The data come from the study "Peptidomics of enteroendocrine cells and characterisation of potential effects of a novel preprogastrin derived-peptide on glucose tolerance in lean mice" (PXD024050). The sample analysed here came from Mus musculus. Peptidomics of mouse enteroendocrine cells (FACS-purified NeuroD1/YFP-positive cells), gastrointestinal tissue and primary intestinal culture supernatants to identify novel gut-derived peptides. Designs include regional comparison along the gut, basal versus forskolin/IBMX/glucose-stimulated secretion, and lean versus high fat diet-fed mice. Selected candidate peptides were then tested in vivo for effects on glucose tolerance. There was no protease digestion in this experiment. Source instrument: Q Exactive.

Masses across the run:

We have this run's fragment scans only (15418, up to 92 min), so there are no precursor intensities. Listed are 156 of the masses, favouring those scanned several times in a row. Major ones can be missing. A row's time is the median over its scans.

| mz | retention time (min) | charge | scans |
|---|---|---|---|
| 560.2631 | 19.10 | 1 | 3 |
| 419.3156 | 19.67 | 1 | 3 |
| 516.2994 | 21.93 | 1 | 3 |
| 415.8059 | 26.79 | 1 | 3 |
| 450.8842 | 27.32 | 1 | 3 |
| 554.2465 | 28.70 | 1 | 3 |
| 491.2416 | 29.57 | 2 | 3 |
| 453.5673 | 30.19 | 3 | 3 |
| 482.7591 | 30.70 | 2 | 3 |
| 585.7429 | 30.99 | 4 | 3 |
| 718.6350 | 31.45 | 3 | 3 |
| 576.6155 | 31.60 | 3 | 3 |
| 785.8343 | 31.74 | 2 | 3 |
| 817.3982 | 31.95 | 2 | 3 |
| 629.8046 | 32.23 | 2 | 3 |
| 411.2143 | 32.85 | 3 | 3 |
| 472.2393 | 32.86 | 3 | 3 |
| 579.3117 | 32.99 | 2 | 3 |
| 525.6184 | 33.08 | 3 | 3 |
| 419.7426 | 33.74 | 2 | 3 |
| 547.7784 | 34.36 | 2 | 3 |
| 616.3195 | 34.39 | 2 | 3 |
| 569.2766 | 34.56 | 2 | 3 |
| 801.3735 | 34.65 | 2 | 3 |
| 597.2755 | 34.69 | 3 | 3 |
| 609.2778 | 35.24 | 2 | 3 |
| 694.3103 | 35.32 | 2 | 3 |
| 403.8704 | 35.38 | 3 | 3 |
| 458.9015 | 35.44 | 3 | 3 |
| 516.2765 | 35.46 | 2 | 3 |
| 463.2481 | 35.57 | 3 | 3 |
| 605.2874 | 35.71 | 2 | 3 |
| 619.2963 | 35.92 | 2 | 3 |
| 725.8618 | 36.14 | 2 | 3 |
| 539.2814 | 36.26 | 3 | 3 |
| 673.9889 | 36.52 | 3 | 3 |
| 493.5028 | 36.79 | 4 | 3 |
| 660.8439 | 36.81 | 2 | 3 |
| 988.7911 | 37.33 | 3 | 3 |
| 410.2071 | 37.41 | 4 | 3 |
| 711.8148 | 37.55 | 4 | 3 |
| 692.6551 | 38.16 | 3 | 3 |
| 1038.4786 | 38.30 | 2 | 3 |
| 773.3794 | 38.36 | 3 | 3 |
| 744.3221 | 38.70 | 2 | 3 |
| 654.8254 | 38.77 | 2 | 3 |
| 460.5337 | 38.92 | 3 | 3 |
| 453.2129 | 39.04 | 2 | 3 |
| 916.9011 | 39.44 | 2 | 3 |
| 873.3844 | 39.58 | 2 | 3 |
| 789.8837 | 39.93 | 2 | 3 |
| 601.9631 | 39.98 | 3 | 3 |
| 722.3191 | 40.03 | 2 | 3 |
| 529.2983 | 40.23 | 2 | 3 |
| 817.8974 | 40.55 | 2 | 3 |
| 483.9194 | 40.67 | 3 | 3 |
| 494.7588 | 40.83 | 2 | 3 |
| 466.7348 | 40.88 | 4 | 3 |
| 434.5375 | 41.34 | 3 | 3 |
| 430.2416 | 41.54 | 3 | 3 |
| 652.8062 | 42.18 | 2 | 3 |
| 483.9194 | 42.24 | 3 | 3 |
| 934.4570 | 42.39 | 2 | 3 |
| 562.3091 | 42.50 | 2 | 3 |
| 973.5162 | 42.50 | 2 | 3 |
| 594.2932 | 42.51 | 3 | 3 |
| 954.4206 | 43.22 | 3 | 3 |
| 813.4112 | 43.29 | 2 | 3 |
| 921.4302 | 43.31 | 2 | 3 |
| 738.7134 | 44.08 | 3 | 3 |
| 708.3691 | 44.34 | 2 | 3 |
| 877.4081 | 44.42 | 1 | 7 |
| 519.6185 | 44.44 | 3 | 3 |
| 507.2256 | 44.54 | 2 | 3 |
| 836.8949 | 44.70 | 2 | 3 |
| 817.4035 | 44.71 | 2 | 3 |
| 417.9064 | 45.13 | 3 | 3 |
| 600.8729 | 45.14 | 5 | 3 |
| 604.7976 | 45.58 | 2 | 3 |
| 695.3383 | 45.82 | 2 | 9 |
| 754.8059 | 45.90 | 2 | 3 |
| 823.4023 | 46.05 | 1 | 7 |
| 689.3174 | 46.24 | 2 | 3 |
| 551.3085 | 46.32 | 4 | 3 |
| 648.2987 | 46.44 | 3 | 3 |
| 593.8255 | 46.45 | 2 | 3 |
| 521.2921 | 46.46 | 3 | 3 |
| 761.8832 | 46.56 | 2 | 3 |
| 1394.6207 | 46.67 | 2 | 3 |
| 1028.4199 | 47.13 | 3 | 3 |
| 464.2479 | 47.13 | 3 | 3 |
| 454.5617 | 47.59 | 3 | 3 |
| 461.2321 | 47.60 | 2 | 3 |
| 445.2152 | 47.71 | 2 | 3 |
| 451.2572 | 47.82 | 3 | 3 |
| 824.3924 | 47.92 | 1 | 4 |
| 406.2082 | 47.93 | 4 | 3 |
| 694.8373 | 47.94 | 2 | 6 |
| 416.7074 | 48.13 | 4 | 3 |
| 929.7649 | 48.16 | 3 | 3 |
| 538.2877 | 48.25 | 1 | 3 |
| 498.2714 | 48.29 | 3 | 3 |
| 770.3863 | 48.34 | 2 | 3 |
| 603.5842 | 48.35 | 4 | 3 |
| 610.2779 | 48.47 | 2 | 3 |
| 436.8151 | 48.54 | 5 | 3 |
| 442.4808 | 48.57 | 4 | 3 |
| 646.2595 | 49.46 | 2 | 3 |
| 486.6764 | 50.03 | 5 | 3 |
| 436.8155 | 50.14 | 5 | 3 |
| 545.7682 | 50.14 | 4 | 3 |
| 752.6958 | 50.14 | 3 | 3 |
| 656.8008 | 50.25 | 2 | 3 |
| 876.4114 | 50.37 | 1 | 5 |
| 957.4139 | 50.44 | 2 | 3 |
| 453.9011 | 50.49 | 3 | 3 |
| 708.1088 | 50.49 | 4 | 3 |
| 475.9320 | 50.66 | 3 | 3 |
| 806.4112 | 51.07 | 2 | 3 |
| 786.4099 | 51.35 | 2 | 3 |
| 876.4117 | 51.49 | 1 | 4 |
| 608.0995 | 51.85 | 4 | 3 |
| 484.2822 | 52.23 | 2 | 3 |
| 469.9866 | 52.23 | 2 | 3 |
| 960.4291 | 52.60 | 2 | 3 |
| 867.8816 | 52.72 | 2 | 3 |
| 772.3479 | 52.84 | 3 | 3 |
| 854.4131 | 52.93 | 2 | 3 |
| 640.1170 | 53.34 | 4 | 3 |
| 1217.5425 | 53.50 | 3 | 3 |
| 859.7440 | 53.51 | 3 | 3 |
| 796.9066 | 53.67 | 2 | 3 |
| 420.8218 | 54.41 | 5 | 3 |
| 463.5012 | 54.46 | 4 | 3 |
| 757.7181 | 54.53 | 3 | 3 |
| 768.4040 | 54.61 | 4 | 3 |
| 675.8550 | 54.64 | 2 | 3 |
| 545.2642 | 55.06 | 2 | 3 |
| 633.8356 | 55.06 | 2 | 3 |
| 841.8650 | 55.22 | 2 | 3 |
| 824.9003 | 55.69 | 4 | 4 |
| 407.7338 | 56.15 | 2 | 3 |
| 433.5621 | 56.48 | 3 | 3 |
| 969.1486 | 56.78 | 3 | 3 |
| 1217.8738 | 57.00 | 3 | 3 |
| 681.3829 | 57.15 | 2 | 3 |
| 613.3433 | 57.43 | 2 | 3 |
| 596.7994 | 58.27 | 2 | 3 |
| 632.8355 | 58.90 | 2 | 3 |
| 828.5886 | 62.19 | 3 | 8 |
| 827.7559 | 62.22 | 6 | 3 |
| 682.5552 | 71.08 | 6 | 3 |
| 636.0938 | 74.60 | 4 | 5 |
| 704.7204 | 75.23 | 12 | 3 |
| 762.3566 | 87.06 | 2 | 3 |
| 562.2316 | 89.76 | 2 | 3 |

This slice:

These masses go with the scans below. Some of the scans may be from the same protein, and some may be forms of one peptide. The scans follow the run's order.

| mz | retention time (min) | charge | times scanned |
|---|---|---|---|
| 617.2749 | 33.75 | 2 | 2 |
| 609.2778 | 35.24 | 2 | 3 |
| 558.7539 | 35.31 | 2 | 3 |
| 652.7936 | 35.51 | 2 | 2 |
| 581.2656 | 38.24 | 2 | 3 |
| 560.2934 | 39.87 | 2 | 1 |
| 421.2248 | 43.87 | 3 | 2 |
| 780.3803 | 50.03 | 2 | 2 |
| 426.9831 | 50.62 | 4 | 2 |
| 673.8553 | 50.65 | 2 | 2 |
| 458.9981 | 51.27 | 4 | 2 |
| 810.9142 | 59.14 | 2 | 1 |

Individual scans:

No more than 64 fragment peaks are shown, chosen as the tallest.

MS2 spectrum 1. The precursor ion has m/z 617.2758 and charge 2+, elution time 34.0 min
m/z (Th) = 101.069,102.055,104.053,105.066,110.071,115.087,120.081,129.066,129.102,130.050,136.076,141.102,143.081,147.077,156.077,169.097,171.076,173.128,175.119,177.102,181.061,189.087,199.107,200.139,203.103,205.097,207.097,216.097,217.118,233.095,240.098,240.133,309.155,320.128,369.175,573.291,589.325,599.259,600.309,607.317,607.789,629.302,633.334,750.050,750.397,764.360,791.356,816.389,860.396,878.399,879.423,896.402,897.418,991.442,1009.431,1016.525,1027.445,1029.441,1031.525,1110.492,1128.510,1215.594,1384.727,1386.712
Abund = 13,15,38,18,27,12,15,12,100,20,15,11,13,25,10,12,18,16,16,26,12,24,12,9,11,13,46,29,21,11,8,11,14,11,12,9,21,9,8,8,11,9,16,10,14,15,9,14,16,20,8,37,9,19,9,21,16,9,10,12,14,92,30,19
Assignments:
207.097 y2
1029.441 y11
205.097 b2
896.402 b10
1027.445 b11
1128.510 b12
189.087 y2-H2O
320.128 y3-H2O
309.155 b7-H2O++
791.356 b9-H2O
878.399 b10-H2O
1009.431 b11-H2O
1110.492 b12-H2O
177.102 a2
104.053 imm M
120.081 imm F
First choice: GFGTKGSSSSMTS
Conf.: highly likely
From: Desmin (Des, P31001)

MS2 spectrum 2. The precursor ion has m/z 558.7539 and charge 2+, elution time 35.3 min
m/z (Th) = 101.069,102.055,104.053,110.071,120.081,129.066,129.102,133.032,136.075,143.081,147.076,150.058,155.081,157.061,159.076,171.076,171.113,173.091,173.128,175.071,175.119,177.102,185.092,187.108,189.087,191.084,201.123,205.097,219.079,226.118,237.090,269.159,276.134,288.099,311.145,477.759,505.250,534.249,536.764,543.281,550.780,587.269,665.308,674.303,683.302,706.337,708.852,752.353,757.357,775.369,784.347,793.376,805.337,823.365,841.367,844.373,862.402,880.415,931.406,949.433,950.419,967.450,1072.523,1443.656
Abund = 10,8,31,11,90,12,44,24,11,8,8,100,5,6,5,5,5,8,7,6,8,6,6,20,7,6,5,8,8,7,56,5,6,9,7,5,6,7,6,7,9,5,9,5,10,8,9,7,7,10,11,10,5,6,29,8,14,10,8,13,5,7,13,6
Assignments:
150.058 y1
237.090 y2
683.302 y7
784.347 y8
841.367 y9
129.066 b2
276.134 b3
793.376 b9
880.415 b10
967.450 b11
219.079 y2-H2O
823.365 y9-H2O
775.369 b9-H2O
862.402 b10-H2O
949.433 b11-H2O
950.419 b11-NH3
101.069 a2
147.076 int SS-CO
157.061 int SS-H2O
159.076 int GT
175.071 int SS
177.102 int GF-CO
205.097 int GF
104.053 imm M
120.081 imm F
First choice: AGFGTKGSSSSM
Conf.: almost certain
From: Desmin (Des, P31001)

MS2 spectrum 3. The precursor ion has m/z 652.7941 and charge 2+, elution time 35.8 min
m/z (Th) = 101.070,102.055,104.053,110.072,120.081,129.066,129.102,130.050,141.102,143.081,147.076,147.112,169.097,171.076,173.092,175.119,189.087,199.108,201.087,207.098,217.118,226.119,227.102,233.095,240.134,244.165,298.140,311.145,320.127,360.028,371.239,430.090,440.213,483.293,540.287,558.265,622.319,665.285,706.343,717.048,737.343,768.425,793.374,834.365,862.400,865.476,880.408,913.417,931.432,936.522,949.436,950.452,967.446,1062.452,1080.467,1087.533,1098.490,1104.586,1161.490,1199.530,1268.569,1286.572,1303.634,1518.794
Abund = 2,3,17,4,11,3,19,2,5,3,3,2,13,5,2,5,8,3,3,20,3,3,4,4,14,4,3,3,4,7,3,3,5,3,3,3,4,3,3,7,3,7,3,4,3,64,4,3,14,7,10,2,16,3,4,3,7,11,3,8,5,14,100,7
Relative to scan 1, the neutral mass is about 71.04 Da heavier. Shared peaks include that scan's y2. Shifted by that mass: that scan's b10 to 967.446 (b11 here), b11 to 1098.490 (b12 here), b12 to 1199.530 (b13 here).
Assignments:
207.098 y2
129.066 b2
706.343 b8
793.374 b9
880.408 b10
967.446 b11
1098.490 b12
1199.530 b13
189.087 y2-H2O
320.127 y3-H2O
862.400 b10-H2O
949.436 b11-H2O
1080.467 b12-H2O
101.070 a2
104.053 imm M
120.081 imm F
First choice: AGFGTKGSSSSMTS
Conf.: almost certain
From: Desmin (Des, P31001)
Another precursor seems to contribute: AEPAAPPSTPAAPK (2+, m/z 652.84): y1 147.112, b2 201.087, y2 244.165, b3 298.140, b5 440.213, y5 483.293, y8 768.425, y9 865.476

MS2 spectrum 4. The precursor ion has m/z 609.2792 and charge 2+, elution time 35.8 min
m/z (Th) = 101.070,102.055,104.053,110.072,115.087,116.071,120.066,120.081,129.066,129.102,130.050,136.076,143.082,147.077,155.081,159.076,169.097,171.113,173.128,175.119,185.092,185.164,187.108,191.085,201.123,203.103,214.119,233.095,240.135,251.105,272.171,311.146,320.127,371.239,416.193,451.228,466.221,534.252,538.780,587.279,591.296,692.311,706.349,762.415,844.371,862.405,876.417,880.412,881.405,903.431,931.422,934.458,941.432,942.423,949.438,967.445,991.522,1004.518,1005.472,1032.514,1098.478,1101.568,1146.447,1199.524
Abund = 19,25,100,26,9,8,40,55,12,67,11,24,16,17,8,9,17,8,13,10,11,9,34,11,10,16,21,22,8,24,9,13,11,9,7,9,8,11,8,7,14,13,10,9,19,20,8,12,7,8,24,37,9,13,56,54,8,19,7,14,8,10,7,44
Relative to scan 3, the neutral mass is about 87.03 Da lighter. Shared peaks include that scan's b2, b8, b10, b11 and b12. Moved by the same mass: that scan's y2 to 120.066 (y1 here).
Assignments:
120.066 y1
251.105 y2
942.423 y10
129.066 b2
706.349 b8
880.412 b10
967.445 b11
1098.478 b12
102.055 y1-H2O
233.095 y2-H2O
320.127 y3-H2O
416.193 b5-H2O
862.405 b10-H2O
949.438 b11-H2O
101.070 a2
159.076 int GT
104.053 imm M
120.081 imm F
First choice: AGFGTKGSSSSMT
Conf.: almost certain
From: Desmin (Des, P31001)

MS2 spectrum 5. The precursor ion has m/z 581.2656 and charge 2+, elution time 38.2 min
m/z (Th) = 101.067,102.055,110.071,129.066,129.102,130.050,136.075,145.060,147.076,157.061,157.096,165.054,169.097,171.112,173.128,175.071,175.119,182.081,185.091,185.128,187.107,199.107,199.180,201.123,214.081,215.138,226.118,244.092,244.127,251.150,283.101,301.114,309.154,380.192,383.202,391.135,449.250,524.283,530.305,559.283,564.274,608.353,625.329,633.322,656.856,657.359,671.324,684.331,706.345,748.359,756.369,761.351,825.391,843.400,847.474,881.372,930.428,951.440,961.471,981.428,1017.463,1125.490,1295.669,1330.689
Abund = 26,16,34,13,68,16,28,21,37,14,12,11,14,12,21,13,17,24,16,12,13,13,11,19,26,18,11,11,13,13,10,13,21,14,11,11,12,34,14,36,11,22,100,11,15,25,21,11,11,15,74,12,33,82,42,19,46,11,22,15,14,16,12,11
Assignments:
182.081 y1
524.283 y4
625.329 y5
756.369 y6
843.400 y7
930.428 y8
1017.463 y9
145.060 b2
881.372 b9
825.391 y7-H2O
214.081 b3-H2O
301.114 b4-H2O
136.075 imm Y
First choice: GSSSSMTSRVY
Conf.: almost certain
From: Desmin (Des, P31001)

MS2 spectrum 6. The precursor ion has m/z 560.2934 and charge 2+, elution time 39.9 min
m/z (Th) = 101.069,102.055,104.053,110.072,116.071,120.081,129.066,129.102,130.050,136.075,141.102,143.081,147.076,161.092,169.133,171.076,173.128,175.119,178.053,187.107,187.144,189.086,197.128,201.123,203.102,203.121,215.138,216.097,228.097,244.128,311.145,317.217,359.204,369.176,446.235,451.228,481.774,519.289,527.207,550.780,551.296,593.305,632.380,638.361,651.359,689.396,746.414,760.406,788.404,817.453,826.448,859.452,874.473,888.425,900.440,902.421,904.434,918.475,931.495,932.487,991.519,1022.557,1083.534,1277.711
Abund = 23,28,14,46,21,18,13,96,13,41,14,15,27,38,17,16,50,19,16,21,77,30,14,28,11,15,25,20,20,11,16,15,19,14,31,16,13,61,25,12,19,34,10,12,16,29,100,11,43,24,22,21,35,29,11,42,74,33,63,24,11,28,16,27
Assignments:
519.289 y5
632.380 y6
689.396 y7
746.414 y8
817.453 y9
874.473 y10
931.495 y11
189.086 b2
171.076 b2-H2O
228.097 b3-H2O
161.092 a2
First choice: TSGGAGGLGSLRS
Conf.: almost certain
From: Desmin (Des, P31001)

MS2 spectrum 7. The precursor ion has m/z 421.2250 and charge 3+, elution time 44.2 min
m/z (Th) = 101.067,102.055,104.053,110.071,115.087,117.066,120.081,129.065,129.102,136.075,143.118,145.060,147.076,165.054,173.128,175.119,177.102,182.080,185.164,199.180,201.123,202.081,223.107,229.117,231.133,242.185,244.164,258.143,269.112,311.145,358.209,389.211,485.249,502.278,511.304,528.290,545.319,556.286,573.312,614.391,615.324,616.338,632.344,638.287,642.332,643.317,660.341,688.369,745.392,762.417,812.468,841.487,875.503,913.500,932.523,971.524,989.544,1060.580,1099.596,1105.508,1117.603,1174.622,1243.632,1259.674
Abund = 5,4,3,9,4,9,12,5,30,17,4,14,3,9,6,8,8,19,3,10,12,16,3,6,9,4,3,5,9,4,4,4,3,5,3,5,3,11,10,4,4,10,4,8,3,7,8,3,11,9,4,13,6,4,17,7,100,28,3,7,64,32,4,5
Assignments:
175.119 y1
762.417 y7
875.503 y8
932.523 y9
989.544 y10
1060.580 y11
1117.603 y12
1174.622 y13
145.060 b2
202.081 b3
688.369 y6-NH3
745.392 y7-NH3
1099.596 y12-H2O
117.066 a2
129.065 int GA
173.128 int SL-CO
201.123 int SL
258.143 int LGS
First choice: SGGAGGLGSLRSSR
Conf.: almost certain
From: Desmin (Des, P31001)

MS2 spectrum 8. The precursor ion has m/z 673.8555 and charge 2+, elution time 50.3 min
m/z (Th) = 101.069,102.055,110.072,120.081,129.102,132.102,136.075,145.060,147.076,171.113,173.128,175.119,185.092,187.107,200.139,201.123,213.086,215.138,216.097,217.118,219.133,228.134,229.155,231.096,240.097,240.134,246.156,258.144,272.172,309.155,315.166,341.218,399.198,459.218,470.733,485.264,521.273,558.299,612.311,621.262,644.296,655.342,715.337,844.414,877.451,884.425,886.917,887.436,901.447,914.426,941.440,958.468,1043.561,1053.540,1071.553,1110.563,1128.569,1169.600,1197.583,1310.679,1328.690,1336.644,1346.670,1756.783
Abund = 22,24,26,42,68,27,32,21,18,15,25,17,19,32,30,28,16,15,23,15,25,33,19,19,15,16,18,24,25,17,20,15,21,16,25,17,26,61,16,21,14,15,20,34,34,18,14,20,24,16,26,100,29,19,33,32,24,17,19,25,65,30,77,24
Assignments:
132.102 y1
219.133 y2
228.134 b2
315.166 b3
901.447 b10
958.468 b11
1071.553 b12
1128.569 b13
201.123 y2-H2O
258.144 y3-H2O
884.425 b10-NH3
941.440 b11-NH3
470.733 b11-H2O++
1053.540 b12-H2O
1110.563 b13-H2O
101.069 a1
200.139 a2
1043.561 a12
First choice: QVSRTSGGAGGLGSL
Conf.: almost certain
From: Desmin (Des, P31001)

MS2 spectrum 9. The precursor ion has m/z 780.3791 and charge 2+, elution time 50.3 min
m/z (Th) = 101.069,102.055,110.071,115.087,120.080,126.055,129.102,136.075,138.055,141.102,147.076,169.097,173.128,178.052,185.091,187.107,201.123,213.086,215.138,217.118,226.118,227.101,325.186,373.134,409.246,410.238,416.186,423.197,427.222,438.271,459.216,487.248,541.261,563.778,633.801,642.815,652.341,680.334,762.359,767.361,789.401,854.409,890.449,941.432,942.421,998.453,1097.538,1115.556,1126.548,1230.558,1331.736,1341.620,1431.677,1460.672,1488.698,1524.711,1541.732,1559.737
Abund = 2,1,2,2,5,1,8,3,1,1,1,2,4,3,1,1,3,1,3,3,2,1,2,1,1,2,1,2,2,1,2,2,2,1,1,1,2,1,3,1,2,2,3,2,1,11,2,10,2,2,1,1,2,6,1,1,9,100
Assignments:
680.334 y6
767.361 y7
854.409 y8
941.432 y9
998.453 y10
1126.548 y11
563.778 y11++
642.815 y13++
1431.677 y14
1488.698 y15
633.801 y13-H2O++
416.186 b5-H2O
101.069 a2
1559.737 precursor
120.080 imm F
First choice: AGFGTKGSSSSMTSRV
Conf.: highly likely
From: Desmin (Des, P31001)

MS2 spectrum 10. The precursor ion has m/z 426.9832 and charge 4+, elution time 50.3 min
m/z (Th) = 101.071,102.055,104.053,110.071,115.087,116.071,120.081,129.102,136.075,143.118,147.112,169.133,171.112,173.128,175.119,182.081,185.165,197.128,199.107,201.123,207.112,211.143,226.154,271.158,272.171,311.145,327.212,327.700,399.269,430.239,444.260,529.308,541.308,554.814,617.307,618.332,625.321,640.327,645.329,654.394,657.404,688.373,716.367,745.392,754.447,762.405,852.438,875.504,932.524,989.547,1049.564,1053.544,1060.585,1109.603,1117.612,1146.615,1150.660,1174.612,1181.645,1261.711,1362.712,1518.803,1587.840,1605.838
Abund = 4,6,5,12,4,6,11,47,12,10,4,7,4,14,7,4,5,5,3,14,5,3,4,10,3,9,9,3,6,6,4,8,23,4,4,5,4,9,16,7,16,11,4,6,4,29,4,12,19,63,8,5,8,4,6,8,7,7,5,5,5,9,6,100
Compared with scan 7, this peptide measures about 443.25 Da heavier. Shared peaks include that scan's y1, y8, y9, y10, y11 and y12. Shifted by that mass: scan 7's b3 to 645.329 (b7 here).
Assignments:
175.119 y1
875.504 y8
932.524 y9
989.547 y10
1060.585 y11
1117.612 y12
1362.712 y15
1518.803 y16
1605.838 y17
444.260 b4
645.329 b7
716.367 b8
688.373 y6-NH3
745.392 y7-NH3
1587.840 y17-H2O
143.118 int GL-CO
171.112 int GL
173.128 int SL-CO
201.123 int SL
First choice: VSRTSGGAGGLGSLRSSR
Conf.: almost certain
From: Desmin (Des, P31001)

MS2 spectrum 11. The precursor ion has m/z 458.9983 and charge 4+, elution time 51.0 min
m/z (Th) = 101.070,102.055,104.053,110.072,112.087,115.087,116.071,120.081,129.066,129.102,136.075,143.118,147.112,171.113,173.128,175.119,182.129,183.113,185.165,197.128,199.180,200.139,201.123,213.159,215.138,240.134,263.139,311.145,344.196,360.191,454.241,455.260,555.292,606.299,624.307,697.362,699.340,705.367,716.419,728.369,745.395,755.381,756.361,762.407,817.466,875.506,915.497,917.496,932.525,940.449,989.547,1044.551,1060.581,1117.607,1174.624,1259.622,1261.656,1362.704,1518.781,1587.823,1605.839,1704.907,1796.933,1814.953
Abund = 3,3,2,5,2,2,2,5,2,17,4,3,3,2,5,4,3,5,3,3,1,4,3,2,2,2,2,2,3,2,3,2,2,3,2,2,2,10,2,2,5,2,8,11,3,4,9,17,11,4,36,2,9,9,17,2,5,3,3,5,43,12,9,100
Relative to scan 10, the neutral mass is about 128.06 Da heavier. Recurring here: scan 10's y1, y8, y9, y10, y11, y12, y15 and y17.
Assignments:
175.119 y1
875.506 y8
932.525 y9
989.547 y10
1060.581 y11
1117.607 y12
1174.624 y13
1261.656 y14
1362.704 y15
1605.839 y17
1704.907 y18
344.196 y6-H2O++
745.395 y7-NH3
915.497 y9-NH3
1587.823 y17-H2O
454.241 b4-NH3
555.292 b5-NH3
699.340 b7-NH3
755.381 b8-H2O
756.361 b8-NH3
940.449 b11-H2O
101.070 a1
200.139 a2
129.066 int GA
143.118 int GL-CO
171.113 int GL
173.128 int SL-CO
183.113 int SL-H2O
201.123 int SL
112.087 imm R-NH3
First choice: QVSRTSGGAGGLGSLRSSR
Conf.: almost certain
From: Desmin (Des, P31001)

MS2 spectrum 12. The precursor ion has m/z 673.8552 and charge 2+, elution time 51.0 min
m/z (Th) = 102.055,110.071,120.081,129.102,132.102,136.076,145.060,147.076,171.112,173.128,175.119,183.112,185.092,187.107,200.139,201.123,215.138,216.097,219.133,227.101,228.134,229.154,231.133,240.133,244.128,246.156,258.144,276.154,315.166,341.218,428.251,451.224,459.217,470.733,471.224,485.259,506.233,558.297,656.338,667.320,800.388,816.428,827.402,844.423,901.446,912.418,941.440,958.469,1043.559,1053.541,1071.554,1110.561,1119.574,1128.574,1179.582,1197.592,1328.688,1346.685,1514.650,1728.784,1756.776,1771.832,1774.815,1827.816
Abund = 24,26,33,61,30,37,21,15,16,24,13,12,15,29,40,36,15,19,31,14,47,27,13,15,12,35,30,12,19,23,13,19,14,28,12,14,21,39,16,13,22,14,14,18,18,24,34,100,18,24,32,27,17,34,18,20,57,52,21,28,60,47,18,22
The same precursor as scan 8. Recurring here: scan 8's b2, b3, b10, b11, b12, b13, y1 and y2.
Assignments:
132.102 y1
219.133 y2
276.154 y3
1119.574 y13
228.134 b2
315.166 b3
844.423 b9
901.446 b10
451.224 b10++
958.469 b11
1071.554 b12
1128.574 b13
201.123 y2-H2O
258.144 y3-H2O
428.251 y5-H2O
827.402 b9-NH3
941.440 b11-NH3
470.733 b11-H2O++
471.224 b11-NH3++
1053.541 b12-H2O
1110.561 b13-H2O
1197.592 b14-H2O
200.139 a2
816.428 a9
1043.559 a12
First choice: QVSRTSGGAGGLGSL
Conf.: almost certain
From: Desmin (Des, P31001)

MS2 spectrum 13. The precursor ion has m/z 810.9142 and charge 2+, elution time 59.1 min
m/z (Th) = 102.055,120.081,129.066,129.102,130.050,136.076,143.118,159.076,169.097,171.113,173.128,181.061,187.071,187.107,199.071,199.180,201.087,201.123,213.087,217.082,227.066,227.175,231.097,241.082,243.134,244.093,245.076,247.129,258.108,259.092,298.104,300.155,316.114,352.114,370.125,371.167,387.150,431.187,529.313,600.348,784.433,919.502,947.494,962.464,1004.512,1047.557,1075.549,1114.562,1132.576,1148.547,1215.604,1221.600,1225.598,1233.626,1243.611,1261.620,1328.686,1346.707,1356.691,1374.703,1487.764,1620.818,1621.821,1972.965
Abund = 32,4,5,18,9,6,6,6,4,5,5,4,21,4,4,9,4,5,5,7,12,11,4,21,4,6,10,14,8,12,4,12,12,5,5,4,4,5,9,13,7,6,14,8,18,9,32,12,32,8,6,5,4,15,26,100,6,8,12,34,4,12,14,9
Assignments:
247.129 y2
171.113 b2
529.313 b5
600.348 b6
784.433 b8
947.494 b9
1004.512 b10
1075.549 b11
1132.576 b12
1261.620 b13
1374.703 b14
1114.562 b12-H2O
1243.611 b13-H2O
1356.691 b14-H2O
143.118 a2
919.502 a9
1047.557 a11
1233.626 a13
1346.707 a14
1620.818 precursor
129.066 int GA
159.076 int GT
169.097 int AP
187.071 int GE
199.180 int LL-CO
227.175 int LL
243.134 int EL
258.108 int AGE
300.155 int GEL
102.055 imm E
136.076 imm Y
1621.821 precursor M+1
First choice: LGTTRAPSYGAGELLD
Conf.: almost certain
From: Desmin (Des, P31001)

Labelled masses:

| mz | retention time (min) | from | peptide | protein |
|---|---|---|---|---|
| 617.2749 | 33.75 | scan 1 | GFGTKGSSSSMTS | Des |
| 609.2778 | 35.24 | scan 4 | AGFGTKGSSSSMT | Des |
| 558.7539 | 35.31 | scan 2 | AGFGTKGSSSSM | Des |
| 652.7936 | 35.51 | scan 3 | AGFGTKGSSSSMTS | Des |
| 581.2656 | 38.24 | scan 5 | GSSSSMTSRVY | Des |
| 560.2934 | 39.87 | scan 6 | TSGGAGGLGSLRS | Des |
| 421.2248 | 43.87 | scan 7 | SGGAGGLGSLRSSR | Des |
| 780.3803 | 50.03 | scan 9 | AGFGTKGSSSSMTSRV | Des |
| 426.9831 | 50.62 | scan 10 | VSRTSGGAGGLGSLRSSR | Des |
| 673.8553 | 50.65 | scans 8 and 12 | QVSRTSGGAGGLGSL | Des |
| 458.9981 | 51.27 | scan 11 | QVSRTSGGAGGLGSLRSSR | Des |
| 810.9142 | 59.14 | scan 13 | LGTTRAPSYGAGELLD | Des |

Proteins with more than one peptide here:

- Scans 1, 2, 3, 4, 5, 6, 7, 8, 9, 10, 11, 12 and 13: 12 peptides of Desmin (Des, P31001). These scans cover residues 38-89 of its 469 residues.